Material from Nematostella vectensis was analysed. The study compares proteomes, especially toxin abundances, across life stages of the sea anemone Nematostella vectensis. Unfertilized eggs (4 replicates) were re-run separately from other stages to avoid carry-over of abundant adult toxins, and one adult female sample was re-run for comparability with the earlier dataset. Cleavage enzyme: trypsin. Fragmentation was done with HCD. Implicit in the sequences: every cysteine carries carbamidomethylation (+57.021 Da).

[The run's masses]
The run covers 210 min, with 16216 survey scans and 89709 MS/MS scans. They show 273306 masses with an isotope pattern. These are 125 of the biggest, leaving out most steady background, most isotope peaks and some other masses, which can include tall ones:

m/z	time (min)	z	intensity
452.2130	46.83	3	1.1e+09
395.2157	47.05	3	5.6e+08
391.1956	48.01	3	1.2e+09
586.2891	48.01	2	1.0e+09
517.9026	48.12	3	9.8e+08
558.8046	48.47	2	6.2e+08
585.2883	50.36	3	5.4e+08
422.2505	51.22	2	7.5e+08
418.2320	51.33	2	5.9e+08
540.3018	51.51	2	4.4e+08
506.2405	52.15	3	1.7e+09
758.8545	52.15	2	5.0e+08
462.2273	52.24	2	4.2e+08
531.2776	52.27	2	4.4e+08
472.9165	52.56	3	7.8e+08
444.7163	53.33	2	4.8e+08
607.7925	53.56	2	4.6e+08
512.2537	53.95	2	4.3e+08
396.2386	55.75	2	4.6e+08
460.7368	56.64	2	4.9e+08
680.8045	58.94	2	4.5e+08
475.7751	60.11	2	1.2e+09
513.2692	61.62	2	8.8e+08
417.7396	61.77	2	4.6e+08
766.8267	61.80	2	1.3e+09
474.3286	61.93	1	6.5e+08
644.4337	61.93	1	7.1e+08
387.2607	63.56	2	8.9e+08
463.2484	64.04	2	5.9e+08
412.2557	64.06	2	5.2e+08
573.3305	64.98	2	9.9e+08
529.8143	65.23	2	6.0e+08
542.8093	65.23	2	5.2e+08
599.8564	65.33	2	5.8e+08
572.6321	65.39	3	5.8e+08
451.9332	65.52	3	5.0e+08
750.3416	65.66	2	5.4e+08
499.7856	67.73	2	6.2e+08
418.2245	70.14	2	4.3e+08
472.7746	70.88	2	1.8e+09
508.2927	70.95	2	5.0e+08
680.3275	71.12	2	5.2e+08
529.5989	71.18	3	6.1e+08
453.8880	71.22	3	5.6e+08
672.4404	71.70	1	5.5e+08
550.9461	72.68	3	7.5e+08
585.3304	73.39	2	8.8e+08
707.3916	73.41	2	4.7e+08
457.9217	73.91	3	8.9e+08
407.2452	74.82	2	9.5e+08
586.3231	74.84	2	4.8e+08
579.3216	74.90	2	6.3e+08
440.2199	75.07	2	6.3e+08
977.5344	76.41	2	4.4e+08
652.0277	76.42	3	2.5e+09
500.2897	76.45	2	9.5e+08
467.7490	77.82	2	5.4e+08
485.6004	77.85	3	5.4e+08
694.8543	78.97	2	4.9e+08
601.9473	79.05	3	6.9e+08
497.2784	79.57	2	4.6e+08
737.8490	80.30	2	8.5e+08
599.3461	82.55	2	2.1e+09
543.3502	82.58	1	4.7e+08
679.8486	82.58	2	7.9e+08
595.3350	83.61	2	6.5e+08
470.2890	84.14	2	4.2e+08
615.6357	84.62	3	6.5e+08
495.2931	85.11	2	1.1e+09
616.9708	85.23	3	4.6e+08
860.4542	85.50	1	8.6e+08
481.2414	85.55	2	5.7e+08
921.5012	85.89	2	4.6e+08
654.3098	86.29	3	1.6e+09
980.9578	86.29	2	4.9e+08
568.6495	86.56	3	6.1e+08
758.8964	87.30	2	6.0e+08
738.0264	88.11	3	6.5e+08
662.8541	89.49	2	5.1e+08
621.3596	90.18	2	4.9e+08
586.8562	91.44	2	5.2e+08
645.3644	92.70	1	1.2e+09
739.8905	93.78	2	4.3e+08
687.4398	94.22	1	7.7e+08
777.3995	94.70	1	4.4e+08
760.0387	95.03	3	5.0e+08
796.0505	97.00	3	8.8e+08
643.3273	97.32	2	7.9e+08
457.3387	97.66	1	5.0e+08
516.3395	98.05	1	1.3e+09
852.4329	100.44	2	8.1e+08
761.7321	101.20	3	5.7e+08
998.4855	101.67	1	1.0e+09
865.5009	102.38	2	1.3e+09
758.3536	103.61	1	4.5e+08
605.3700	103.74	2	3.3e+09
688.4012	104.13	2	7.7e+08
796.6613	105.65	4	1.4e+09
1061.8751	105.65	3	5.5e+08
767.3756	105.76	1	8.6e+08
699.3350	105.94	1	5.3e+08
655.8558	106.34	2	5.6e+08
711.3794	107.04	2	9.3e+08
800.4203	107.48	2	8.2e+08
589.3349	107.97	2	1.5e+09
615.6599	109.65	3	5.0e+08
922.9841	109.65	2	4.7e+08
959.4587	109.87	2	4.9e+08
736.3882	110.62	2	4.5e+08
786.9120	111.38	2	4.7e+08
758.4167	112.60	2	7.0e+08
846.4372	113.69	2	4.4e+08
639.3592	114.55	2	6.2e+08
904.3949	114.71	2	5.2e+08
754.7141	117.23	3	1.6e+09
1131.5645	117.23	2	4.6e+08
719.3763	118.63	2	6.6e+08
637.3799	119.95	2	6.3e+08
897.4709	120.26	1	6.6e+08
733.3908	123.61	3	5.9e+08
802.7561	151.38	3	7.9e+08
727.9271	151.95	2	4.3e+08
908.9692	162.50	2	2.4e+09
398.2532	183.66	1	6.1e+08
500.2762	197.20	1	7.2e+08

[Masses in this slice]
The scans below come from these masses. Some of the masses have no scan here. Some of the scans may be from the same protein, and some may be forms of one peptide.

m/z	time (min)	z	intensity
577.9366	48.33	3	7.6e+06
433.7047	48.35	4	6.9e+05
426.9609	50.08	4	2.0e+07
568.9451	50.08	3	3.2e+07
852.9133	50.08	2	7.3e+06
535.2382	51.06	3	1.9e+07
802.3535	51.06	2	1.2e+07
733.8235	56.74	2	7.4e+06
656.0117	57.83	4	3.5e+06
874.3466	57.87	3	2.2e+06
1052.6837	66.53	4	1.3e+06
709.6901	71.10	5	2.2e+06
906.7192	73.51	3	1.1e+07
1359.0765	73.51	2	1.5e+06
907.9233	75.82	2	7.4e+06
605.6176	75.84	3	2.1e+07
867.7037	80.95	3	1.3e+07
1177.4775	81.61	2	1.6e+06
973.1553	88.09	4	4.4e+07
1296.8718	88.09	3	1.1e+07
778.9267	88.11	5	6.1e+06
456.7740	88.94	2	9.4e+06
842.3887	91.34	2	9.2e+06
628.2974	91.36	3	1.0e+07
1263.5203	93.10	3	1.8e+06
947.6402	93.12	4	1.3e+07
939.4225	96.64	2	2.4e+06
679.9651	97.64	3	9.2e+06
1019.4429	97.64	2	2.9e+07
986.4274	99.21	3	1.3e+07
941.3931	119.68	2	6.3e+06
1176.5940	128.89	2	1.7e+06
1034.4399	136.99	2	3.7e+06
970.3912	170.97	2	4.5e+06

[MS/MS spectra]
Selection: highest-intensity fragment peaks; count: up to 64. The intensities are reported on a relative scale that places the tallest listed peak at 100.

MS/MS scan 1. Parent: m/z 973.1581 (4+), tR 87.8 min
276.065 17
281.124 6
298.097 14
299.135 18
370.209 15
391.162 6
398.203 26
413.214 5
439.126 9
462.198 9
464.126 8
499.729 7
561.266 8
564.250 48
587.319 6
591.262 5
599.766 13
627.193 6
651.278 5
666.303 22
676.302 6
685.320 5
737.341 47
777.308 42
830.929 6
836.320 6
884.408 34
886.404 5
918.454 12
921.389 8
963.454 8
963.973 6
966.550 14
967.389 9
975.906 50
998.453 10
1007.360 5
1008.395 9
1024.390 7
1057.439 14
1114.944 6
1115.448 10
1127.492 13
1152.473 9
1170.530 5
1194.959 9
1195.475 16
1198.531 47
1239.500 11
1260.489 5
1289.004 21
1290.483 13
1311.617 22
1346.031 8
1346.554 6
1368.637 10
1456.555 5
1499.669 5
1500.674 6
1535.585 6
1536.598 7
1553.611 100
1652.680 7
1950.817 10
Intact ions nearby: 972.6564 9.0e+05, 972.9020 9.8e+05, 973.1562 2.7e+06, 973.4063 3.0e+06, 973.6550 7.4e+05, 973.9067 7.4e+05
Annotated peaks: int(CD) (276.065); int(PSN-H2O) (281.124); b2 (298.097); int(PSN) (299.135); int(FNE) (391.162); int(PSNV) (398.203); y3 (413.214); int(CDY) (439.126); int(AFNE) (462.198); int(GMCD) (464.126); b9++ (499.729); b10++ (564.250); int(PTGLAF) (587.319); b11++ (599.766); b6 (666.303); b13-NH3++ (676.302); b7 (737.341); y15++ (777.308); b8 (884.408); y8 (921.389); y19-NH3++ (967.389); y19++ (975.906); b9 (998.453); y20++ (1057.439); y21++ (1114.944); y21++ isotope (1115.448); b10 (1127.492); y11 (1152.473); a11 (1170.530); y22++ (1194.959); b11 (1198.531); y12 (1239.500); y23++ (1260.489); y24++ (1289.004); b12 (1311.617); b13 (1368.637); y14 (1456.555); b14 (1499.669); b14 isotope (1500.674); y15 (1553.611); y16 (1652.680); y19 (1950.817)
Sequence: HCPTGLAFNEAIGMCDYPSNVPGCSGSSGSGFCHEK picked at isotope +2 [99%]
From: Chitin-binding type-2 domain-containing protein (NEMVEDRAFT_v1g180912, A7RQV4)

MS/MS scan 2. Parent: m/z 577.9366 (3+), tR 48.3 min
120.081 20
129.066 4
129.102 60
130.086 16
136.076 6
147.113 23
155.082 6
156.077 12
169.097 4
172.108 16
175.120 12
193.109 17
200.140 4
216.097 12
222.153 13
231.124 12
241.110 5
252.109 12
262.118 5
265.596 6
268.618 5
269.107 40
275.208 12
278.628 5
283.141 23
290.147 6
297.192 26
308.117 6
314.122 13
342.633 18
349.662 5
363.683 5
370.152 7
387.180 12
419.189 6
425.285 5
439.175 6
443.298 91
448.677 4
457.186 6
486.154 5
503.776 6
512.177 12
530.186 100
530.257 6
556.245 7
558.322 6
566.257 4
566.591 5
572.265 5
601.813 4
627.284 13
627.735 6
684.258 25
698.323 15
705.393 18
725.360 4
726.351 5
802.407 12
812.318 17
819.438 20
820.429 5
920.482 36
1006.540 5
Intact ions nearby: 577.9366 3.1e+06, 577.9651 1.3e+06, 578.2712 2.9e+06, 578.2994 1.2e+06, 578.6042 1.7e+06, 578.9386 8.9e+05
Annotated peaks: F immonium (120.081); y1-H2O (129.102); y1-NH3 (130.086); y1 (147.113); int(PG) (155.082); int(PA) (169.097); int(AK) (200.140); int(TN) (216.097); y4++ (222.153); a2 (241.110); int(NF) (262.118); b4++ (265.596); b2 (269.107); y2 (275.208); int(PGQ) (283.141); int(PAK) (297.192); b5++ (314.122); b6++ (342.633); b3 (370.152); y4-H2O (425.285); y4 (443.298); b8-NH3++ (448.677); b8++ (457.186); b4-H2O (512.177); b4 (530.186); y5 (558.322); parent-NH3+++ (572.265); y11++ (601.813); b6 (684.258); y6 (705.393); y7-NH3 (802.407); b7 (812.318); y7 (819.438); y8 (920.482)
Sequence: HMTCPGQTNFDPAKK [99%]
From: Chitin-binding type-2 domain-containing protein (NEMVEDRAFT_v1g180912, A7RQV4)

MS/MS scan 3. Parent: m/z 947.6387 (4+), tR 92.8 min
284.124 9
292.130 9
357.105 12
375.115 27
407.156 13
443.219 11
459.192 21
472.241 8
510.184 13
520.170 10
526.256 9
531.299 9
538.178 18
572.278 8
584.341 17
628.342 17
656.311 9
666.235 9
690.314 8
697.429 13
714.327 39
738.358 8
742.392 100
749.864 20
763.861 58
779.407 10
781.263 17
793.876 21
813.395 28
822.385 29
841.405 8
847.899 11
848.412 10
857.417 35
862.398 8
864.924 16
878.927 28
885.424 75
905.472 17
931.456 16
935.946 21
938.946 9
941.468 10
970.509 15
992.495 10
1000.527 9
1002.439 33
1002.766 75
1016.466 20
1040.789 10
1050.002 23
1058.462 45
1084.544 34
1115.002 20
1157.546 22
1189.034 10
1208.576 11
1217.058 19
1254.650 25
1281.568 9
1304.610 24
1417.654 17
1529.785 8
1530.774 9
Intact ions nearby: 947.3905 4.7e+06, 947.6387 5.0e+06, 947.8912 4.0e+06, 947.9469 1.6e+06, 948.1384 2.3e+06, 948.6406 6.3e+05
Annotated peaks: int(PDA) (284.124); b4-H2O (357.105); b4 (375.115); int(DYQ) (407.156); y7++ (443.219); a5 (510.184); b5-H2O (520.170); b5 (538.178); y5 (628.342); b6 (666.235); b7 (781.263); y7 (885.424); y25+++ (1002.439); y25+++ isotope (1002.766); y8 (1016.466); y17++ (1058.462); y18++ (1115.002); y20++ (1217.058); y21++ (1281.568)
Sequence: SDGDYQDPDACEGFISCSNHITYHMPCPENLR picked at isotope +2 [90%]
From: Chitin-binding type-2 domain-containing protein (NEMVEDRAFT_v1g180912, A7RQV4)

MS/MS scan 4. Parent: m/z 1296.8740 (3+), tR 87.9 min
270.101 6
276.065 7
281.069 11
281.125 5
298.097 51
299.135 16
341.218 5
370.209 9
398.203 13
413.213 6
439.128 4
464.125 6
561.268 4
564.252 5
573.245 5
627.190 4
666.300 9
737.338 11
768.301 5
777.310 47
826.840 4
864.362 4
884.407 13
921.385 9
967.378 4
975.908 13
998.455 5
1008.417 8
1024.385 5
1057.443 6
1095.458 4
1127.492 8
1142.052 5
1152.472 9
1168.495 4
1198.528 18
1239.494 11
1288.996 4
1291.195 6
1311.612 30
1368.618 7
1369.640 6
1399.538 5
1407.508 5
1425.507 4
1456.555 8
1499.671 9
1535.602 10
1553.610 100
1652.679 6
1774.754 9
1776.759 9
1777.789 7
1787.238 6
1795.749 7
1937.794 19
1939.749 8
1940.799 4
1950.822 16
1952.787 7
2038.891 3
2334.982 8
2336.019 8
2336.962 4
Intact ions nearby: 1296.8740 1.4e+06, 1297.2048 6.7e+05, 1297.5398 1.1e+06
Annotated peaks: a2 (270.101); int(CD) (276.065); int(PSN-H2O) (281.125); b2 (298.097); int(PSN) (299.135); int(PSNV) (398.203); y3 (413.213); int(CDY) (439.128); int(GMCD) (464.125); b10++ (564.252); y4 (573.245); b6 (666.300); b7 (737.338); y15-H2O++ (768.301); y15++ (777.310); y16++ (826.840); y7 (864.362); b8 (884.407); y8 (921.385); y19-NH3++ (967.378); y19++ (975.908); b9 (998.455); y9 (1008.417); y20++ (1057.443); y10 (1095.458); b10 (1127.492); y11 (1152.472); b11 (1198.528); y12 (1239.494); y24++ (1288.996); b12 (1311.612); b13 (1368.618); y13 (1399.538); y14 (1456.555); b14 (1499.671); y15-H2O (1535.602); y15 (1553.610); y16 (1652.679); b16 (1774.754); y34-NH3++ (1787.238); y34++ (1795.749); b17 (1937.794); y19 (1950.822); b21 (2334.982)
Sequence: HCPTGLAFNEAIGMCDYPSNVPGCSGSSGSGFCHEK picked at isotope +1 [99%]
From: Chitin-binding type-2 domain-containing protein (NEMVEDRAFT_v1g180912, A7RQV4)

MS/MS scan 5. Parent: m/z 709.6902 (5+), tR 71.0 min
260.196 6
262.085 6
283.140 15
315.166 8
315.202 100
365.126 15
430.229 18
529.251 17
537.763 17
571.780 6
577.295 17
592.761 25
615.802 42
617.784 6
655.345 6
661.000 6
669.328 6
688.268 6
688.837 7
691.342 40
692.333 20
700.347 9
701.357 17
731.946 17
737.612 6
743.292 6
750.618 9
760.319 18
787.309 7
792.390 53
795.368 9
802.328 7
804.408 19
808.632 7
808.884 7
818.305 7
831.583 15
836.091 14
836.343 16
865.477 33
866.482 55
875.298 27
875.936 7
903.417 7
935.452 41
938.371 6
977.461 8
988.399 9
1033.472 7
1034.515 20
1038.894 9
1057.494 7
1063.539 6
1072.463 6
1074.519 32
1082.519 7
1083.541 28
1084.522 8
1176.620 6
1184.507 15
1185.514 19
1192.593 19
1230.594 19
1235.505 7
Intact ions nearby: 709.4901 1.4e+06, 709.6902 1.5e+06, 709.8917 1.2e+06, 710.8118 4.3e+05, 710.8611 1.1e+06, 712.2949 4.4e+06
Annotated peaks: int(PGQ) (283.140); y3 (315.202); y4 (430.229); y10-NH3++ (529.251); y10++ (537.763); y5 (577.295); y11++ (617.784); y6 (691.342); y7 (792.390); b8 (875.298); y8-NH3 (903.417); y9 (977.461); b9 (988.399); b18++ (1038.894); y10-NH3 (1057.494); y10 (1074.519)
Sequence: DSGNCHGFIMCSN[Deamidated]GHTYHMTCPGQTNFDPAK picked at isotope +2 [85%]; or DSGNCHGFIMCSNGHTYHMTCPGQTNFDPAK picked at isotope +3 [5%]
From: Chitin-binding type-2 domain-containing protein (NEMVEDRAFT_v1g180912, A7RQV4)

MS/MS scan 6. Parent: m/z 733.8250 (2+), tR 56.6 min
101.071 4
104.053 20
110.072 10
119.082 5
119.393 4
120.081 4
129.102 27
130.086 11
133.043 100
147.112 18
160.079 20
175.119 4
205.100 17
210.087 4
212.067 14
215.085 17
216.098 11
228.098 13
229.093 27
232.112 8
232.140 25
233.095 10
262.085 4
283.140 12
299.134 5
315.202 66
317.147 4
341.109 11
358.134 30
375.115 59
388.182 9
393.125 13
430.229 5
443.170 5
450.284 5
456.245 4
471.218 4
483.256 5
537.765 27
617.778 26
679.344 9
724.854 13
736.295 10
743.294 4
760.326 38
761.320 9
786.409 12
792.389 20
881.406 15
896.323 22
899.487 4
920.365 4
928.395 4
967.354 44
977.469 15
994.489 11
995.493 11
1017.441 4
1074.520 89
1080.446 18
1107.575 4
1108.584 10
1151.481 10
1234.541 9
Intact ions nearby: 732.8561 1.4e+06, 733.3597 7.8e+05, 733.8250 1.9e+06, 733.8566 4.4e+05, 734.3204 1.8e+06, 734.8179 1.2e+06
Annotated peaks: Q immonium (101.071); M immonium (104.053); F immonium (120.081); y1-H2O (129.102); y1-NH3 (130.086); C(cam) immonium (133.043); y1 (147.112); a2 (205.100); b2-H2O (215.085); int(TN) (216.098); b2 (233.095); int(TC) (262.085); int(PGQ) (283.140); y3 (315.202); b3-H2O (375.115); y7-NH3++ (388.182); b3 (393.125); y4 (430.229); int(CPGQ) (443.170); y10++ (537.765); y11++ (617.778); y7 (792.389); y9 (977.469); y10 (1074.520); y11 (1234.541)
Sequence: MTCPGQTNFDPAK [99%]
From: Chitin-binding type-2 domain-containing protein (NEMVEDRAFT_v1g180912, A7RQV4)

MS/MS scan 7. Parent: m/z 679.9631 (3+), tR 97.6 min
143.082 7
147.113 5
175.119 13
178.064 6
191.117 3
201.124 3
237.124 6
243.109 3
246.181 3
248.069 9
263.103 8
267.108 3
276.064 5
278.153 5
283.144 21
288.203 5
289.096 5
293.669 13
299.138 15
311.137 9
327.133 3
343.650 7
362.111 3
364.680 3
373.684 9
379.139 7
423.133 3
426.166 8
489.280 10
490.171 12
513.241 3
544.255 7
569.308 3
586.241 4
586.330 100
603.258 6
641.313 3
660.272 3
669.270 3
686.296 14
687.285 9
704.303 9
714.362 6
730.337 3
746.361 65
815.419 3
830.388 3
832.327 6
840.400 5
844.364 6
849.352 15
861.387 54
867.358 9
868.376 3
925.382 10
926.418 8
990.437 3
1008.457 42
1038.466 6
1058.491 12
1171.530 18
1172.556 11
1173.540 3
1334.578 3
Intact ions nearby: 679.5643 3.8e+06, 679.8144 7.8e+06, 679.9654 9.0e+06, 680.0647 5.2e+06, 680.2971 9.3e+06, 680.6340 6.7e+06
Annotated peaks: y1 (175.119); int(NQ) (243.109); b2 (248.069); int(FD) (263.103); int(DC) (276.064); int(YF-CO) (283.144); y2 (288.203); y5++ (293.669); int(YY-CO) (299.138); int(YF) (311.137); int(YY) (327.133); b3 (362.111); y6-H2O++ (364.680); y6++ (373.684); int(FDC) (423.133); int(YFD) (426.166); y4 (489.280); b4 (490.171); y5-NH3 (569.308); y5 (586.330); b5 (603.258); b6-H2O (686.296); b6 (704.303); y6 (746.361); y7-NH3 (844.364); b7-H2O (849.352); y7 (861.387); b7 (867.358); y8-H2O (990.437); y8 (1008.457); y9 (1171.530); y10 (1334.578)
Sequence: CSNQLTYYFDCPSNLR [99%]
From: Chitin-binding type-2 domain-containing protein (NEMVEDRAFT_v1g180912, A7RQV4)

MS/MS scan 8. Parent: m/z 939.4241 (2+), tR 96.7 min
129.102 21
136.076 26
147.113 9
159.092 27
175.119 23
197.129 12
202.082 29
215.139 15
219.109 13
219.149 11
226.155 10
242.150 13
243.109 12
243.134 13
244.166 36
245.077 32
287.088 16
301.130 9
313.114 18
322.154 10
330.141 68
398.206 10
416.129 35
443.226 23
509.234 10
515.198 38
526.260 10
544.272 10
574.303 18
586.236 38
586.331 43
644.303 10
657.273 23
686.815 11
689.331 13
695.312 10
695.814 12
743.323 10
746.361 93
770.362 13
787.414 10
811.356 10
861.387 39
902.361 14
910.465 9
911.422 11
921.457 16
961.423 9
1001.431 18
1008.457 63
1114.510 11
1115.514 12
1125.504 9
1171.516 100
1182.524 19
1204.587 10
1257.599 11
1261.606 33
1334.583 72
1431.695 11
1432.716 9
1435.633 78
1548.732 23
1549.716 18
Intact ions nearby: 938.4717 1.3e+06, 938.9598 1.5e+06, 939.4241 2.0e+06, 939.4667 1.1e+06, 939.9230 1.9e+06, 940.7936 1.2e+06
Relative to scan 7, this peptide measures about 160.03 Da lighter. Recurring here: that scan's y1, y5, y6, y7, y8, y9 and y10. Shifted by that mass: that scan's b3 to 202.082 (b2 here), b4 to 330.141 (b3 here), b5 to 443.226 (b4 here), b6 to 544.272 (b5 here).
Annotated peaks: Y immonium (136.076); y1 (175.119); int(LT-H2O) (197.129); b2 (202.082); int(LT) (215.139); int(QL) (242.150); int(NQ) (243.109); b3-NH3 (313.114); b3 (330.141); b4 (443.226); b5-H2O (526.260); b5 (544.272); y5 (586.331); b6-H2O (689.331); y6 (746.361); y7 (861.387); y8 (1008.457); y9 (1171.516); y10 (1334.583); y11 (1435.633)
Sequence: SNQLTYYFDCPSNLR [99%]
From: Chitin-binding type-2 domain-containing protein (NEMVEDRAFT_v1g180912, A7RQV4)

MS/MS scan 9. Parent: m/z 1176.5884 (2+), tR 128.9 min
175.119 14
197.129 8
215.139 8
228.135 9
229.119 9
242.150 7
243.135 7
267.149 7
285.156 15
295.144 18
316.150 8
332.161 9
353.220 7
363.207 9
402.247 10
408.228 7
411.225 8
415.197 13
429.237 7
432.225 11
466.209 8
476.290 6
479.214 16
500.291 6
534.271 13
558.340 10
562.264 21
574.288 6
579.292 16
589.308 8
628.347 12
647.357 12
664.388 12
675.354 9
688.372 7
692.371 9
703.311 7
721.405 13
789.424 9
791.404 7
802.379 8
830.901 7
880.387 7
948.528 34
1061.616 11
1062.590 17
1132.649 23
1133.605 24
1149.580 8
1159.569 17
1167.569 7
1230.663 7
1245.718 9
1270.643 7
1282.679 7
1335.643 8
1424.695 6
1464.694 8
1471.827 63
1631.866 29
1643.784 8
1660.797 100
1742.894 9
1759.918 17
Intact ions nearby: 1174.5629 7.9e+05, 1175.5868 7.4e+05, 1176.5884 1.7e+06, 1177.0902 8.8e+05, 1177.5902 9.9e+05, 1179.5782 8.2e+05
Annotated peaks: a2 (267.149); int(ING) (285.156); b2 (295.144); b3 (408.228); int(FING) (432.225); b5-NH3 (562.264); b5 (579.292); y4 (589.308); b6-NH3 (675.354); y5 (688.372); b6 (692.371); b7 (789.424); y14++ (830.901); y9 (1149.580); parent-H2O++ (1167.569); y11 (1335.643); y12 (1464.694); y14-NH3 (1643.784); y14 (1660.797)
Sequence: FFINGIPVEADSSWTVQQWK [99%]
From: Thioredoxin-like fold domain-containing protein (NEMVEDRAFT_v1g237062, A7SA71)

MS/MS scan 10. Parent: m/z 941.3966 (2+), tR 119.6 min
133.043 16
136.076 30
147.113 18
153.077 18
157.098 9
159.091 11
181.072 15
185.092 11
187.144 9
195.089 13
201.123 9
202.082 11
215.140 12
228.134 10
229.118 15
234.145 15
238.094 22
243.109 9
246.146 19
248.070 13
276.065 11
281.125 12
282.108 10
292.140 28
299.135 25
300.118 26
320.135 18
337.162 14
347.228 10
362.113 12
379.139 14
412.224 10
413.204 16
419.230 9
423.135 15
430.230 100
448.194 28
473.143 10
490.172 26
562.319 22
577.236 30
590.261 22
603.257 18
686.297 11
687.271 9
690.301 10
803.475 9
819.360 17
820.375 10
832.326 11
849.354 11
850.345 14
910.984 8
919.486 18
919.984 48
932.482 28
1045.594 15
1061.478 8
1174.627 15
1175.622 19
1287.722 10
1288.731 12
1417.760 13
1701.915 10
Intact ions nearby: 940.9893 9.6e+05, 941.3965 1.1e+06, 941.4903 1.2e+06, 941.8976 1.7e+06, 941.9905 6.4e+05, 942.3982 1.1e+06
Relative to scan 7, the neutral mass is about 156.09 Da lighter. Shared peaks include that scan's b2, b3, b4 and b5. Moved by the same mass: scan 7's y6 to 590.261 (y5 here).
Annotated peaks: a1 (133.043); Y immonium (136.076); y2-H2O (228.134); y2-NH3 (229.118); y2 (246.146); b2 (248.070); int(PSN-H2O) (281.125); int(PSN) (299.135); b3 (362.113); y4-H2O (412.224); y4-NH3 (413.204); int(FDC) (423.135); y4 (430.230); b4-NH3 (473.143); b4 (490.172); y5 (590.261); b5 (603.257); b6-H2O (686.297); b6-NH3 (687.271); b7-H2O (849.354); b7-NH3 (850.345)
Sequence: CSNQLTYYFDCPSNL [99%]
From: Chitin-binding type-2 domain-containing protein (NEMVEDRAFT_v1g180912, A7RQV4)

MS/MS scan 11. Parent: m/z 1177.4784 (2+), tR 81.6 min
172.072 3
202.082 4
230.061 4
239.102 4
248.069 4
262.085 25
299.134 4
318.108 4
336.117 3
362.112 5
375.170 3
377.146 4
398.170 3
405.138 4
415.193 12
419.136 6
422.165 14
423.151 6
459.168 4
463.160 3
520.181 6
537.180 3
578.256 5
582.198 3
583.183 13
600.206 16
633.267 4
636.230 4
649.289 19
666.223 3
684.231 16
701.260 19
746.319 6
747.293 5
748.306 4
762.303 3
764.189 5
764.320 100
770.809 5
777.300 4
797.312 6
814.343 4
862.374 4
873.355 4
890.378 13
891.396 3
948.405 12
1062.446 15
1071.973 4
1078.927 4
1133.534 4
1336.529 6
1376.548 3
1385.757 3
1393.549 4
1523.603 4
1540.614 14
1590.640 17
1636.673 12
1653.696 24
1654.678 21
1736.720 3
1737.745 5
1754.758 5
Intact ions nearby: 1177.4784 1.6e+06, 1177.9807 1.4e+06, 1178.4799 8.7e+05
Annotated peaks: int(NG) (172.072); int(SN) (202.082); int(CS-H2O) (230.061); y2 (239.102); int(CS) (248.069); int(TC) (262.085); int(PSN) (299.134); y3-NH3 (336.117); int(SNC) (362.112); int(ITC) (375.170); b4-NH3 (398.170); b4 (415.193); int(CSNG) (419.136); y4-H2O (422.165); y4-NH3 (423.151); int(PSNC) (459.168); int(TCSN) (463.160); b5 (578.256); y5-H2O (582.198); y5-NH3 (583.183); y5 (600.206); b6 (649.289); y6-NH3 (684.231); y6 (701.260); b7-H2O (746.319); b7-NH3 (747.293); b14-NH3++ (762.303); b7 (764.320); b14++ (770.809); y7-NH3 (797.312); y7 (814.343); b9 (948.405); b10 (1062.446); b12 (1336.529); b13 (1393.549); b14 (1540.614); y14 (1590.640); b15-NH3 (1636.673); b15 (1653.696); b16-H2O (1736.720); b16 (1754.758)
Sequence: KNGDYADPSNCNGFITCSNGY [99%]
From: Chitin-binding type-2 domain-containing protein (NEMVEDRAFT_v1g180912, A7RQV4)

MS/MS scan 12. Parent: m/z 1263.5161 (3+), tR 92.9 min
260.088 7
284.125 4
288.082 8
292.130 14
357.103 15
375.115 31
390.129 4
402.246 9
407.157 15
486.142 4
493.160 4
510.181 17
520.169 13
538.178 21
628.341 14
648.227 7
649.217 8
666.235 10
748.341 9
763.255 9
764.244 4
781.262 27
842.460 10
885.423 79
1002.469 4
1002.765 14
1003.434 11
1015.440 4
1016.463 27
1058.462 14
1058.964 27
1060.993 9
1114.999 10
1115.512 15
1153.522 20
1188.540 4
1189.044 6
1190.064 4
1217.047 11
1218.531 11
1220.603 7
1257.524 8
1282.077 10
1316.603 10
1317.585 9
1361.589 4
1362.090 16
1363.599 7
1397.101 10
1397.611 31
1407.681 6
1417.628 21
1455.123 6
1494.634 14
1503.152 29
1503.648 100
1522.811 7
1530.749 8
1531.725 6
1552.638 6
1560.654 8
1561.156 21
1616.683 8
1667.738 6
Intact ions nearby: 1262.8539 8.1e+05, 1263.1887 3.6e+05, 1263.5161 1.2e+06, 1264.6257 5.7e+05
Annotated peaks: b3 (260.088); int(PDA) (284.125); int(DGD) (288.082); int(YQ) (292.130); b4-H2O (357.103); b4 (375.115); y3 (402.246); int(DYQ) (407.157); a5 (510.181); b5-H2O (520.169); b5 (538.178); y5 (628.341); b6-H2O (648.227); b6 (666.235); b7-H2O (763.255); b7-NH3 (764.244); b7 (781.262); y7 (885.423); y8 (1016.463); y17++ (1058.462); y17++ isotope (1058.964); y18++ (1114.999); y9 (1153.522); y19++ (1188.540); y19++ isotope (1189.044); y20++ (1217.047); y22++ (1361.589); y22++ isotope (1362.090); y23++ (1397.101); y23++ isotope (1397.611); y11 (1417.628); y25-NH3++ (1494.634); y25++ (1503.152); y25++ isotope (1503.648); y26++ (1560.654); y26++ isotope (1561.156)
Sequence: SDGDYQDPDACEGFISCSNHITYHMPCPENLR picked at isotope +3 [98%]
From: Chitin-binding type-2 domain-containing protein (NEMVEDRAFT_v1g180912, A7RQV4)

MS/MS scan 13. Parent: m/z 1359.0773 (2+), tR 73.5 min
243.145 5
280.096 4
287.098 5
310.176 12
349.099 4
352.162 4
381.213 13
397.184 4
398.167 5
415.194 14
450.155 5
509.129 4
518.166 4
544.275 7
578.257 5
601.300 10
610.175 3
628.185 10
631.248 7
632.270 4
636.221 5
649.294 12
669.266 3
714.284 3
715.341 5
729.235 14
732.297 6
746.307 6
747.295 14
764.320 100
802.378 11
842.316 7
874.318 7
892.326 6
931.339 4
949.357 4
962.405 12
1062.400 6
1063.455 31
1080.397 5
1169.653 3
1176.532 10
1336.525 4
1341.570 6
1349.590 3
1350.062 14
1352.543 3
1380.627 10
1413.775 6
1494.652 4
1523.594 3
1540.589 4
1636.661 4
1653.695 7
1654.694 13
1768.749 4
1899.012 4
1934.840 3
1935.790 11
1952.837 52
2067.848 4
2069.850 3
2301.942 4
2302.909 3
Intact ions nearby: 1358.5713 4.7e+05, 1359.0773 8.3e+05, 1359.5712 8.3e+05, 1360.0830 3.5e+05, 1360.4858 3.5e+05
Annotated peaks: b2 (243.145); int(NGD) (287.098); y2 (310.176); y3 (381.213); b4-H2O (397.184); b4-NH3 (398.167); b4 (415.194); y4 (544.275); b5 (578.257); y5 (601.300); b6-NH3 (632.270); b6 (649.294); y6 (715.341); b7-H2O (746.307); b7-NH3 (747.295); b7 (764.320); y7 (802.378); y8 (962.405); y9 (1063.455); y10 (1176.532); b12 (1336.525); parent-NH3++ (1350.062); y12 (1380.627); y13 (1494.652); b14-NH3 (1523.594); b14 (1540.589); b15-NH3 (1636.661); b15 (1653.695); y14 (1654.694); y15 (1768.749); y17-H2O (1934.840); y17-NH3 (1935.790); y17 (1952.837); y18 (2067.848); y20 (2301.942)
Sequence: KNGDYADPSNCNGFITCSNGYAYK picked at isotope +1 [99%]
From: Chitin-binding type-2 domain-containing protein (NEMVEDRAFT_v1g180912, A7RQV4)

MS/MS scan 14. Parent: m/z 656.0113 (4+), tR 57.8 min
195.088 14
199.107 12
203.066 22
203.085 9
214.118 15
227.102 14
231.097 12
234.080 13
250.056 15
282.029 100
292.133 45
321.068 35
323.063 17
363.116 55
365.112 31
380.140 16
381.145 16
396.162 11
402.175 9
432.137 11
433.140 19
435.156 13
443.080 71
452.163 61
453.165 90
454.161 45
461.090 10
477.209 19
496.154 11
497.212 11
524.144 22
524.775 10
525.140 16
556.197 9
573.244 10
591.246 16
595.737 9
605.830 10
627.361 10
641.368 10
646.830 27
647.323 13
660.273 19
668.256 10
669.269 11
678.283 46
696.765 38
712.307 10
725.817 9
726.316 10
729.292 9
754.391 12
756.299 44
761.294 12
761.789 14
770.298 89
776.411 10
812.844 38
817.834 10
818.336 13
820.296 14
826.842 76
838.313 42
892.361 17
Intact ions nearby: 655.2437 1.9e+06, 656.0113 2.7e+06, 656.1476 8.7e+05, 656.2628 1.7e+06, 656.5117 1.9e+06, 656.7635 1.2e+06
Annotated peaks: b2 (203.066); int(SNGH) (396.162); y3-H2O (402.175); y4 (477.209); y5-H2O (573.244); y5 (591.246); y6-H2O (660.273); b12++ (668.256); y6 (678.283); b13++ (696.765); b14-H2O++ (761.294); b14-NH3++ (761.789); b14++ (770.298); b15-H2O++ (817.834); b15-H2O++ isotope (818.336); y7-H2O (820.296); b15++ (826.842); y7 (838.313); b16++ (892.361)
Sequence: SDGNYKDSGNCHGFIMCSNGHTY [90%]
From: Chitin-binding type-2 domain-containing protein (NEMVEDRAFT_v1g180912, A7RQV4)

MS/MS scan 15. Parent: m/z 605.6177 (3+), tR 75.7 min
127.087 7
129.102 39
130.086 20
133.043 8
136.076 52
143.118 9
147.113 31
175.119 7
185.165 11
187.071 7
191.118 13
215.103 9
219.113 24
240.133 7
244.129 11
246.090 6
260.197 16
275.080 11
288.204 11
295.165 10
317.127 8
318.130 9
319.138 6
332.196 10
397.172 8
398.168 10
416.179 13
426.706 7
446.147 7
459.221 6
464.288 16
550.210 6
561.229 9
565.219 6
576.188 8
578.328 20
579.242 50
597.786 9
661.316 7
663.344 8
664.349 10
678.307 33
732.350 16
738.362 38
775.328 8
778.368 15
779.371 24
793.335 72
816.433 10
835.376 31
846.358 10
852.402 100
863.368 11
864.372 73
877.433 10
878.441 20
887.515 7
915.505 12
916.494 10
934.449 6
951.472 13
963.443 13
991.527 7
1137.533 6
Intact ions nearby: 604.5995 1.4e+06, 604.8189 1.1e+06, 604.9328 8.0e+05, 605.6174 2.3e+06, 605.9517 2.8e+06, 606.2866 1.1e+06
Annotated peaks: y1-H2O (129.102); y1-NH3 (130.086); C(cam) immonium (133.043); Y immonium (136.076); y1 (147.113); int(DA) (187.071); int(VD) (215.103); b2 (244.129); y2 (260.197); int(NC) (275.080); int(NGF) (319.138); b7++ (397.172); b4-H2O (398.168); b4 (416.179); y7++ (426.706); int(NCNG) (446.147); y4 (464.288); b5-H2O (561.229); y5 (578.328); b5 (579.242); b6 (678.307); y6 (738.362); b7-H2O (775.328); b7 (793.335); y7-NH3 (835.376); b8-H2O (846.358); y7 (852.402); b8 (864.372); y8-NH3 (934.449); y8 (951.472); b9 (963.443); y10 (1137.533)
Sequence: KDGDYVDAVNCNGFIK [99%]
From: Chitin-binding type-2 domain-containing protein (NEMVEDRAFT_v1g180912, A7RQV4)

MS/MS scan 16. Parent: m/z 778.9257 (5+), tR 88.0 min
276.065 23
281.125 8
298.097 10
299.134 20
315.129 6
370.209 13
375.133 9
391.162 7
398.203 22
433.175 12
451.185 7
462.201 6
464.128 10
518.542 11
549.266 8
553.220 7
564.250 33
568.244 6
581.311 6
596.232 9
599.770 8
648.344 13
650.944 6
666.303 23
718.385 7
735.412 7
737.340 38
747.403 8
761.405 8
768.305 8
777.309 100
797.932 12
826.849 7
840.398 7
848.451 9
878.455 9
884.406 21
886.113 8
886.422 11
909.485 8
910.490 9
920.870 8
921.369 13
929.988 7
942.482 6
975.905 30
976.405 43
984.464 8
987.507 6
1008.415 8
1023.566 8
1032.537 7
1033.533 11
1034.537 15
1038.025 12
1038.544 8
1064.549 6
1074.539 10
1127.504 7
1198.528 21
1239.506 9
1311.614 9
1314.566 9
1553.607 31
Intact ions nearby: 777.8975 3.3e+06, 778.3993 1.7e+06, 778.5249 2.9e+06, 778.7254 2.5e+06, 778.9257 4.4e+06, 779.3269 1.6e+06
Annotated peaks: int(CD) (276.065); int(PSN-H2O) (281.125); b2 (298.097); int(PSN) (299.134); int(NEA) (315.129); int(FNE) (391.162); int(PSNV) (398.203); int(AFNE) (462.201); int(GMCD) (464.128); y15+++ (518.542); b5 (553.220); b10++ (564.250); b11++ (599.770); y19+++ (650.944); b6 (666.303); b7 (737.340); y15-H2O++ (768.305); y15++ (777.309); y16++ (826.849); b8 (884.406); y19++ (975.905); y19++ isotope (976.405); y9 (1008.415); b10 (1127.504); b11 (1198.528); y12 (1239.506); b12 (1311.614); y15 (1553.607)
Sequence: HCPTGLAFNEAIGMCDYPSNVPGCSGSSGSGFCHEK picked at isotope +3 [55%]; or HCPTGLAFNEAIGMCDYPSN[Deamidated]VPGCSGSSGSGFCHEK picked at isotope +2 [35%]
From: Chitin-binding type-2 domain-containing protein (NEMVEDRAFT_v1g180912, A7RQV4)

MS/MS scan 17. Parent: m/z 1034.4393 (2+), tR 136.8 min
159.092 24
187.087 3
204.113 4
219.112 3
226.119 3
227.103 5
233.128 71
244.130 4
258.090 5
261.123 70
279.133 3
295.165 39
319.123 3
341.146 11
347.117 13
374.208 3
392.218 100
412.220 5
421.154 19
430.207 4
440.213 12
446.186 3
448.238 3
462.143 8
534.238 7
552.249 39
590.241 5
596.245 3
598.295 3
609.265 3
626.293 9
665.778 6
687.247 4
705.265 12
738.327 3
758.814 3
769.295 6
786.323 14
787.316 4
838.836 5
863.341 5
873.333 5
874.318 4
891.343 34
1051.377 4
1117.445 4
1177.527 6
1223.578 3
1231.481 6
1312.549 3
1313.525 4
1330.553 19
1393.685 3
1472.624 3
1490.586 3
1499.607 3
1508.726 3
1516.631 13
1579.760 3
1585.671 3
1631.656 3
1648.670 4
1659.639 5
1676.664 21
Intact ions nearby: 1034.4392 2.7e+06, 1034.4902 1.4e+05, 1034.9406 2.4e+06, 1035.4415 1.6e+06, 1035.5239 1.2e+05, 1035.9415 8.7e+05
Annotated peaks: W immonium (159.092); b2-H2O (226.119); b2-NH3 (227.103); int(PY-CO) (233.128); b2 (244.130); int(CP) (258.090); int(PY) (261.123); y2 (295.165); int(WC-CO) (319.123); int(PEN) (341.146); int(WC) (347.117); y3-H2O (374.208); y3 (392.218); int(CPY) (421.154); b3 (430.207); int(PENV) (440.213); int(VWC) (446.186); int(DWC) (462.143); y4-H2O (534.238); y4 (552.249); b4 (590.241); int(PENVW) (626.293); b10++ (665.778); b5-H2O (687.247); b5 (705.265); y5 (738.327); b11++ (758.814); int(PENVWC) (786.323); b12++ (838.836); b6-H2O (873.333); b6-NH3 (874.318); b6 (891.343); b8 (1117.445); y9 (1177.527); b9 (1231.481); b10-H2O (1312.549); b10-NH3 (1313.525); b10 (1330.553); b11-NH3 (1499.607); b11 (1516.631); a12 (1648.670); b12-NH3 (1659.639); b12 (1676.664)
Sequence: KDWCDWPENVWCPYL [99%]
From: Chitin-binding type-2 domain-containing protein (NEMVEDRAFT_v1g180912, A7RQV4)

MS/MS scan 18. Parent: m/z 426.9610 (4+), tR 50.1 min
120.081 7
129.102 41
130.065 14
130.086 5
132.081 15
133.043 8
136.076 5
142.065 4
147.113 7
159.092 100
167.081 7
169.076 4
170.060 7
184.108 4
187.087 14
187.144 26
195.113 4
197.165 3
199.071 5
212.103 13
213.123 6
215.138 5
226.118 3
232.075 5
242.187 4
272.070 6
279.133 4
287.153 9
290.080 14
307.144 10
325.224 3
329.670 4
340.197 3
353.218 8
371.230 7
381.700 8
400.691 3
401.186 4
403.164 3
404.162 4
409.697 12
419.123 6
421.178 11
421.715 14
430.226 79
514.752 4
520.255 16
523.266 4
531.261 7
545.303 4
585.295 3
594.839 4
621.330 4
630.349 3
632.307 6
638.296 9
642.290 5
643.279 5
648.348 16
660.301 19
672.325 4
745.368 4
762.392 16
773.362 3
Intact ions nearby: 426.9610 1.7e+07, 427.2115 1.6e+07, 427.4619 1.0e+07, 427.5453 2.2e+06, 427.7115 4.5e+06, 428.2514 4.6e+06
Annotated peaks: y1-H2O (129.102); y1-NH3 (130.086); C(cam) immonium (133.043); y1 (147.113); W immonium (159.092); int(PN-CO) (184.108); int(PN) (212.103); b2 (242.187); int(EC-H2O) (272.070); y7+++ (287.153); int(EC) (290.080); y2 (307.144); int(PNK) (340.197); b3-H2O (353.218); b3 (371.230); y6++ (381.700); int(LEC) (403.164); y3-NH3 (404.162); int(ECE) (419.123); y7-NH3++ (421.715); y7++ (430.226); y8-NH3++ (514.752); y4 (520.255); y8++ (523.266); b4 (531.261); a5 (632.307); b5-H2O (642.290); b5-NH3 (643.279); y5 (648.348); b5 (660.301); y6-NH3 (745.368); y6 (762.392)
Sequence: KLECEWPNKVNCK [99%]
From: Chitin-binding type-2 domain-containing protein (NEMVEDRAFT_v1g180912, A7RQV4)

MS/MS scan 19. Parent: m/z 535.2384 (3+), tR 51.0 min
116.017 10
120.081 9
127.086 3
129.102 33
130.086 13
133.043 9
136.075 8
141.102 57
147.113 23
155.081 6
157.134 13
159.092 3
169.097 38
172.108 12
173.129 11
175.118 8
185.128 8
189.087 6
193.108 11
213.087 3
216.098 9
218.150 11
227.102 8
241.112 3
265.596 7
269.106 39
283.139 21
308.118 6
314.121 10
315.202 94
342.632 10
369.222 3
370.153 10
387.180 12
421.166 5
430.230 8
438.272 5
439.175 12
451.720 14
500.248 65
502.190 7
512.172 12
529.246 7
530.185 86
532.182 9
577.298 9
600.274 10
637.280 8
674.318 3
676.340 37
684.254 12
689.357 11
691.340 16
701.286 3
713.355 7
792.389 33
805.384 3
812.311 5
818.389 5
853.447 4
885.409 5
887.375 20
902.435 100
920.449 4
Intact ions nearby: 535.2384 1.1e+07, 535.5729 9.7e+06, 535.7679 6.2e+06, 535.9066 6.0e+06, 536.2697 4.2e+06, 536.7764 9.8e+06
Relative to scan 2, this peptide measures about 128.09 Da lighter. The peaks in common include scan 2's b3, b4, b4++, b5++, b6, b6++, b7 and y1. Moved by the same mass: that scan's y4 to 315.202 (y3 here), y5 to 430.230 (y4 here), y6 to 577.298 (y5 here), y7 to 691.340 (y6 here), y8 to 792.389 (y7 here).
Annotated peaks: F immonium (120.081); int(PG-CO) (127.086); y1-H2O (129.102); y1-NH3 (130.086); C(cam) immonium (133.043); int(PA-CO) (141.102); y1 (147.113); int(PG) (155.081); int(PA) (169.097); int(DP) (213.087); int(TN) (216.098); y2 (218.150); a2 (241.112); b4++ (265.596); b2 (269.106); int(PGQ) (283.139); b5++ (314.121); y3 (315.202); b6++ (342.632); b3 (370.153); y4 (430.230); y8-H2O++ (451.720); a4 (502.190); b4-H2O (512.172); y10-NH3++ (529.246); b4 (530.185); y5 (577.298); y6-NH3 (674.318); b6 (684.254); y6 (691.340); y7 (792.389); b7 (812.311); y8-H2O (902.435); y8 (920.449)
Sequence: HMTCPGQTNFDPAK [99%]
From: Chitin-binding type-2 domain-containing protein (NEMVEDRAFT_v1g180912, A7RQV4)

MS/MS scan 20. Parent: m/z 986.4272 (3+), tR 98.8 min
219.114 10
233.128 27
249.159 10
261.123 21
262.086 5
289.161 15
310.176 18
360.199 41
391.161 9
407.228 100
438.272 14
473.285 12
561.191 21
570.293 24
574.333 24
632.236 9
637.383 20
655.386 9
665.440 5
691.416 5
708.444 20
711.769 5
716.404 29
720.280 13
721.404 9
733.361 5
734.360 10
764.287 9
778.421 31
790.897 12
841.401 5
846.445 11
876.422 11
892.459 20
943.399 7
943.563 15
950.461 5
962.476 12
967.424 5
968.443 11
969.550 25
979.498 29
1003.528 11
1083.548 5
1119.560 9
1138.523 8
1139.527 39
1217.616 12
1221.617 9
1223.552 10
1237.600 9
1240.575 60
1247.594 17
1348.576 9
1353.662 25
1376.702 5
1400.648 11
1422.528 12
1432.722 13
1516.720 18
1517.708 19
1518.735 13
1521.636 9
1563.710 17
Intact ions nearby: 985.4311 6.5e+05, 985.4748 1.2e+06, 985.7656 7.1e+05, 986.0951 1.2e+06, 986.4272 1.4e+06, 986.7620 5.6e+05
Annotated peaks: y2 (289.161); y3 (360.199); y4 (473.285); b5-NH3 (561.191); y5 (574.333); b6-NH3 (632.236); y6 (721.404); b7 (764.287); y7 (778.421); y8 (892.459); y9-NH3 (962.476); y9 (979.498); y10 (1139.527); y11-NH3 (1223.552); y11 (1240.575); y12 (1353.662); b13-NH3 (1422.528); y13 (1516.720)
Sequence: QDGNYADSSNCNLYITCSNGFTIANR picked at isotope +2 [98%]
From: Chitin-binding type-2 domain-containing protein (NEMVEDRAFT_v1g180912, A7RQV4)

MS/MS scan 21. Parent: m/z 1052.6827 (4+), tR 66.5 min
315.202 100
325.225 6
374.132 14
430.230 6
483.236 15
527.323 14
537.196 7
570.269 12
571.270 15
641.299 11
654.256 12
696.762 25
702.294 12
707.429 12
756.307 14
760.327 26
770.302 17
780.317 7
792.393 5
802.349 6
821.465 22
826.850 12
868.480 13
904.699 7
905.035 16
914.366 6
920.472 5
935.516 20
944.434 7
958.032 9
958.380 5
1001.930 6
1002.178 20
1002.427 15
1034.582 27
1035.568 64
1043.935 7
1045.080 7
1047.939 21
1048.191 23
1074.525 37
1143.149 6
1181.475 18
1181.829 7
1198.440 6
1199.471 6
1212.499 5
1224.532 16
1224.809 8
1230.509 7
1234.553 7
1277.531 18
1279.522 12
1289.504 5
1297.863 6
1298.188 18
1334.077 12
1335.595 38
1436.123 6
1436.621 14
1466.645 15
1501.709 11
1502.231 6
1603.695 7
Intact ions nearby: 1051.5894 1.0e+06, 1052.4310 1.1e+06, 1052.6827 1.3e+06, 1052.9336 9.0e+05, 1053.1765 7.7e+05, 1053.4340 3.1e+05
Annotated peaks: y3 (315.202); b4 (374.132); y4 (430.230); b5 (537.196); b13++ (696.762); b14++ (770.302); b7 (780.317); y7 (792.393); y14++ (802.349); b15++ (826.850); parent-NH3++++ (1047.939); parent-NH3++++ isotope (1048.191); y10 (1074.525); b11 (1198.440); y11 (1234.553); y22++ (1277.531); b34+++ (1297.863); b34+++ isotope (1298.188); y23++ (1334.077); y12 (1335.595); y25++ (1436.123); y25++ isotope (1436.621); y13 (1466.645); y14 (1603.695)
Sequence: SDGNYKDSGNCHGFIMCSNGHTYHMTCPGQTNFDPAK picked at isotope +2 [80%]; or SDGNYKDSGNCHGFIMCSN[Deamidated]GHTYHMTCPGQTNFDPAK picked at isotope +1 [10%]
From: Chitin-binding type-2 domain-containing protein (NEMVEDRAFT_v1g180912, A7RQV4)

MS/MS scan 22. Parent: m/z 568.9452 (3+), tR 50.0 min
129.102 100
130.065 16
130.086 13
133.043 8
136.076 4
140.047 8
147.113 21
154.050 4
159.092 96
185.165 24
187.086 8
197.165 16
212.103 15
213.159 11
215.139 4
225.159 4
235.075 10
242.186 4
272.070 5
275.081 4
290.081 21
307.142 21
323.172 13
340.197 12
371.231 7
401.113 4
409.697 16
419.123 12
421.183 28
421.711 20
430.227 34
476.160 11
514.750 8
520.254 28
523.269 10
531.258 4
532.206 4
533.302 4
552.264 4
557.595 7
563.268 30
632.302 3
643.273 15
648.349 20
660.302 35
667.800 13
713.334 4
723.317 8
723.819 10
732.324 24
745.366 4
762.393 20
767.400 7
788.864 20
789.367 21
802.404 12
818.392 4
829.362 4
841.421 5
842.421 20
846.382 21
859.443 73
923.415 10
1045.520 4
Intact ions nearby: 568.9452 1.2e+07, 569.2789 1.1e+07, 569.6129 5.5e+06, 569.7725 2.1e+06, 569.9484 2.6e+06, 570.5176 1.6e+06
Same neutral mass as scan 18, in a different charge state and at about the same time. Recurring here: scan 18's b5, y1, y2, y4, y5, y6, y7++ and y8++.
Annotated peaks: y1-H2O (129.102); y1-NH3 (130.086); C(cam) immonium (133.043); y1 (147.113); W immonium (159.092); int(PN) (212.103); b2-NH3 (225.159); b2 (242.186); int(EC-H2O) (272.070); int(NC) (275.081); int(EC) (290.081); y2 (307.142); int(PNK) (340.197); b3 (371.231); int(ECE-H2O) (401.113); int(ECE) (419.123); y3 (421.183); y7-NH3++ (421.711); y7++ (430.227); int(CEW) (476.160); y8-NH3++ (514.750); y4 (520.254); y8++ (523.269); b4 (531.258); int(LECE) (532.206); parent-NH3+++ (563.268); a5 (632.302); b5-NH3 (643.273); y5 (648.349); b5 (660.302); y10++ (667.800); y11-H2O++ (723.317); y11-H2O++ isotope (723.819); y11++ (732.324); y6-NH3 (745.366); y6 (762.393); y12++ (788.864); y12++ isotope (789.367); b6-NH3 (829.362); y7-NH3 (842.421); b6 (846.382); y7 (859.443); y8 (1045.520)
Sequence: KLECEWPNKVNCK [99%]
From: Chitin-binding type-2 domain-containing protein (NEMVEDRAFT_v1g180912, A7RQV4)

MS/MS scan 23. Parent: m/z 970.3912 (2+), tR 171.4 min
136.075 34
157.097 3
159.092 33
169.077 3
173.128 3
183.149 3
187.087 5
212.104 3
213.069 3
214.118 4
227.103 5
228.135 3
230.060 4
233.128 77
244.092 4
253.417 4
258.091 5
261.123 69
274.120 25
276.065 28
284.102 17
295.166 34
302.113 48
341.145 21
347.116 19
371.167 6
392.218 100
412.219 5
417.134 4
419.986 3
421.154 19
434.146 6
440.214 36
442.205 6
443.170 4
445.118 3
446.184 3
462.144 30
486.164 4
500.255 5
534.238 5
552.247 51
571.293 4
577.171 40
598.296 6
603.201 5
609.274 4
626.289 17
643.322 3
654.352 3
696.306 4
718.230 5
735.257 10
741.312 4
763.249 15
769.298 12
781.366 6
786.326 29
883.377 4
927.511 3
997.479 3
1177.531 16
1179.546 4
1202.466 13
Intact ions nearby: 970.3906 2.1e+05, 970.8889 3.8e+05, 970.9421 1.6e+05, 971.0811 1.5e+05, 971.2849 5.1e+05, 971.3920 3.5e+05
Compared with scan 17, this peptide measures about 128.10 Da lighter. The peaks in common include that scan's y2, y3, y4 and y9. Shifted by that mass: that scan's b3 to 302.113 (b2 here), b4 to 462.144 (b3 here), b5 to 577.171 (b4 here), b6 to 763.249 (b5 here), b10 to 1202.466 (b9 here).
Annotated peaks: Y immonium (136.075); W immonium (159.092); int(NV) (214.118); int(PE) (227.103); int(PY-CO) (233.128); int(EN) (244.092); int(CP) (258.091); int(PY) (261.123); a2 (274.120); int(CD) (276.065); b2-H2O (284.102); y2 (295.166); b2 (302.113); int(PEN) (341.145); int(WC) (347.116); y3 (392.218); int(CPY) (421.154); a3 (434.146); int(PENV) (440.214); int(VWC) (446.184); b3 (462.144); y4-H2O (534.238); y4 (552.247); b4 (577.171); int(PENVW) (626.289); a5 (735.257); b5 (763.249); int(PENVWC) (786.326); y9 (1177.531); b9 (1202.466)
Sequence: DWCDWPENVWCPYL [99%]
From: Chitin-binding type-2 domain-containing protein (NEMVEDRAFT_v1g180912, A7RQV4)

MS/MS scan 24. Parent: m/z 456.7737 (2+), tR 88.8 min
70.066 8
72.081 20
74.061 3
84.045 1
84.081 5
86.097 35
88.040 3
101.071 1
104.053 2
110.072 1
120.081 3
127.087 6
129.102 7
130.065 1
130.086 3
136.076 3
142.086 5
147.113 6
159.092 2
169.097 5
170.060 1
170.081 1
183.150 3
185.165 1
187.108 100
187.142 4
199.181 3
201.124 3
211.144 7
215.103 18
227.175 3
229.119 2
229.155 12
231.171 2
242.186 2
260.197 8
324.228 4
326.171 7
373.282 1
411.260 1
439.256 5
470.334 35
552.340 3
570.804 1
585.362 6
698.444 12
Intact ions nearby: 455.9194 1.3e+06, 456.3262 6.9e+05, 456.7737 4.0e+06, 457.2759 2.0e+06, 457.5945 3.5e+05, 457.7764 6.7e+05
Annotated peaks: P immonium (70.066); V immonium (72.081); K-NH3 immonium (84.081); L/I immonium (86.097); a1 (88.040); y1-H2O (129.102); y1-NH3 (130.086); y1 (147.113); int(PL-CO) (183.150); a2 (187.108); int(LL-CO) (199.181); int(ID-CO) (201.124); int(PL) (211.144); b2 (215.103); int(LL) (227.175); int(ID) (229.119); y2-H2O (242.186); y2 (260.197); int(PLL) (324.228); int(IDP) (326.171); y3 (373.282); int(IDPL) (439.256); y4 (470.334); y5 (585.362); y6 (698.444)
Sequence: DVIDPLLK [99%]
From: Thioredoxin-like fold domain-containing protein (NEMVEDRAFT_v1g237062, A7SA71)

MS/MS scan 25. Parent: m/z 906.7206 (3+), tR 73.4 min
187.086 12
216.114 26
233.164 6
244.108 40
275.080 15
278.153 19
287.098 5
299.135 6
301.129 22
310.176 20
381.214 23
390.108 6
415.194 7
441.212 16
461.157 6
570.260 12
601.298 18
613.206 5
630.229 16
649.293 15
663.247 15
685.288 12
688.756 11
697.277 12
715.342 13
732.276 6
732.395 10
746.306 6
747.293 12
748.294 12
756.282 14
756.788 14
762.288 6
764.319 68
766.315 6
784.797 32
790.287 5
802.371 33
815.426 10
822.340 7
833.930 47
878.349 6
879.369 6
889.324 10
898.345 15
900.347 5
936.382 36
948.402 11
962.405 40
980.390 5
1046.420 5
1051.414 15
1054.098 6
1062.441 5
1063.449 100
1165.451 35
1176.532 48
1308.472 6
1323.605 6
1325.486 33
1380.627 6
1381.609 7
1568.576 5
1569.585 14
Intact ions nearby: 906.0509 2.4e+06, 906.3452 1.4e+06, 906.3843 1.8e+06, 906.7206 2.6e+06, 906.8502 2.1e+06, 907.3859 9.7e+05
Annotated peaks: int(NC) (275.080); int(NGD) (287.098); int(PSN) (299.135); y2 (310.176); y3 (381.214); b4 (415.194); y5 (601.298); int(PSNCNG) (630.229); b6 (649.293); b13-NH3++ (688.756); b13++ (697.277); y6 (715.342); b7-H2O (746.306); b7-NH3 (747.293); b7-NH3 isotope (748.294); b14-NH3++ (762.288); b7 (764.319); y7 (802.371); b9 (948.402); y8 (962.405); y9-NH3 (1046.420); b10 (1062.441); y9 (1063.449); y10 (1176.532); y11 (1323.605); y12 (1380.627)
Sequence: KNGDYADPSNCNGFITCSNGYAYK picked at isotope +2 [98%]
From: Chitin-binding type-2 domain-containing protein (NEMVEDRAFT_v1g180912, A7RQV4)

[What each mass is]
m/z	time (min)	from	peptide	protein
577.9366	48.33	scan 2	HMTCPGQTNFDPAKK	Chitin-binding type-2 domain-containing protein (A7RQV4)
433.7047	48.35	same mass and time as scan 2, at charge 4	HMTCPGQTNFDPAKK	Chitin-binding type-2 domain-containing protein (A7RQV4)
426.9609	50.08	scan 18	KLECEWPNKVNCK	Chitin-binding type-2 domain-containing protein (A7RQV4)
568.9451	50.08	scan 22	KLECEWPNKVNCK	Chitin-binding type-2 domain-containing protein (A7RQV4)
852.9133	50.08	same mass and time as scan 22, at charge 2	KLECEWPNKVNCK	Chitin-binding type-2 domain-containing protein (A7RQV4)
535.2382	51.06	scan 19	HMTCPGQTNFDPAK	Chitin-binding type-2 domain-containing protein (A7RQV4)
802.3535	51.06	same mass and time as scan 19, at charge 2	HMTCPGQTNFDPAK	Chitin-binding type-2 domain-containing protein (A7RQV4)
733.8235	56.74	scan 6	MTCPGQTNFDPAK	Chitin-binding type-2 domain-containing protein (A7RQV4)
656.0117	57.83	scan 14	SDGNYKDSGNCHGFIMCSNGHTY	Chitin-binding type-2 domain-containing protein (A7RQV4)
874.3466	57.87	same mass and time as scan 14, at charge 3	SDGNYKDSGNCHGFIMCSNGHTY	Chitin-binding type-2 domain-containing protein (A7RQV4)
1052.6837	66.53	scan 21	SDGNYKDSGNCHGFIMCSNGHTYHMTCPGQTNFDPAK picked at isotope +2 (uncertain)	Chitin-binding type-2 domain-containing protein (A7RQV4)
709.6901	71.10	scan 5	DSGNCHGFIMCSN[Deamidated]GHTYHMTCPGQTNFDPAK picked at isotope +2	Chitin-binding type-2 domain-containing protein (A7RQV4)
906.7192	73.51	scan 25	KNGDYADPSNCNGFITCSNGYAYK picked at isotope +2	Chitin-binding type-2 domain-containing protein (A7RQV4)
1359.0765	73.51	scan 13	KNGDYADPSNCNGFITCSNGYAYK picked at isotope +1	Chitin-binding type-2 domain-containing protein (A7RQV4)
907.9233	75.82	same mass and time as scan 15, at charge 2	KDGDYVDAVNCNGFIK	Chitin-binding type-2 domain-containing protein (A7RQV4)
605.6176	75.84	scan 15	KDGDYVDAVNCNGFIK	Chitin-binding type-2 domain-containing protein (A7RQV4)
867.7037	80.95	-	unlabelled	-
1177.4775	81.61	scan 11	KNGDYADPSNCNGFITCSNGY	Chitin-binding type-2 domain-containing protein (A7RQV4)
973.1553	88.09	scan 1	HCPTGLAFNEAIGMCDYPSNVPGCSGSSGSGFCHEK picked at isotope +2	Chitin-binding type-2 domain-containing protein (A7RQV4)
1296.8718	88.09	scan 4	HCPTGLAFNEAIGMCDYPSNVPGCSGSSGSGFCHEK picked at isotope +1	Chitin-binding type-2 domain-containing protein (A7RQV4)
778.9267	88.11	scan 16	HCPTGLAFNEAIGMCDYPSNVPGCSGSSGSGFCHEK picked at isotope +3 (uncertain)	Chitin-binding type-2 domain-containing protein (A7RQV4)
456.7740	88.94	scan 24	DVIDPLLK	Thioredoxin-like fold domain-containing protein (A7SA71)
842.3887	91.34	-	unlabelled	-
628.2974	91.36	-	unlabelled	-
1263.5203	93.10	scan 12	SDGDYQDPDACEGFISCSNHITYHMPCPENLR picked at isotope +3	Chitin-binding type-2 domain-containing protein (A7RQV4)
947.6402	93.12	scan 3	SDGDYQDPDACEGFISCSNHITYHMPCPENLR picked at isotope +2	Chitin-binding type-2 domain-containing protein (A7RQV4)
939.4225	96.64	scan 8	SNQLTYYFDCPSNLR	Chitin-binding type-2 domain-containing protein (A7RQV4)
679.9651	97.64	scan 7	CSNQLTYYFDCPSNLR	Chitin-binding type-2 domain-containing protein (A7RQV4)
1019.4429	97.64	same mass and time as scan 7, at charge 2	CSNQLTYYFDCPSNLR	Chitin-binding type-2 domain-containing protein (A7RQV4)
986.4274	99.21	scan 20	QDGNYADSSNCNLYITCSNGFTIANR picked at isotope +2	Chitin-binding type-2 domain-containing protein (A7RQV4)
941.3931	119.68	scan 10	CSNQLTYYFDCPSNL	Chitin-binding type-2 domain-containing protein (A7RQV4)
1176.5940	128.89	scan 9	FFINGIPVEADSSWTVQQWK	Thioredoxin-like fold domain-containing protein (A7SA71)
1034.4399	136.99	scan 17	KDWCDWPENVWCPYL	Chitin-binding type-2 domain-containing protein (A7RQV4)
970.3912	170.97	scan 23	DWCDWPENVWCPYL	Chitin-binding type-2 domain-containing protein (A7RQV4)

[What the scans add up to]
- Scans 1, 2, 3, 4, 5, 6, 7, 8, 10, 11, 12, 13, 14, 15, 16, 17, 18, 19, 20, 21, 22, 23 and 25: 18 peptides of Chitin-binding type-2 domain-containing protein (NEMVEDRAFT_v1g180912, A7RQV4). These scans cover residues 41-140, 170-201, 324-347, 360-372, 458-489 and 494-508 of its 508 residues.
- Scans 9 and 24: 2 peptides of Thioredoxin-like fold domain-containing protein (NEMVEDRAFT_v1g237062, A7SA71). These scans cover residues 187-214 of its 214 residues.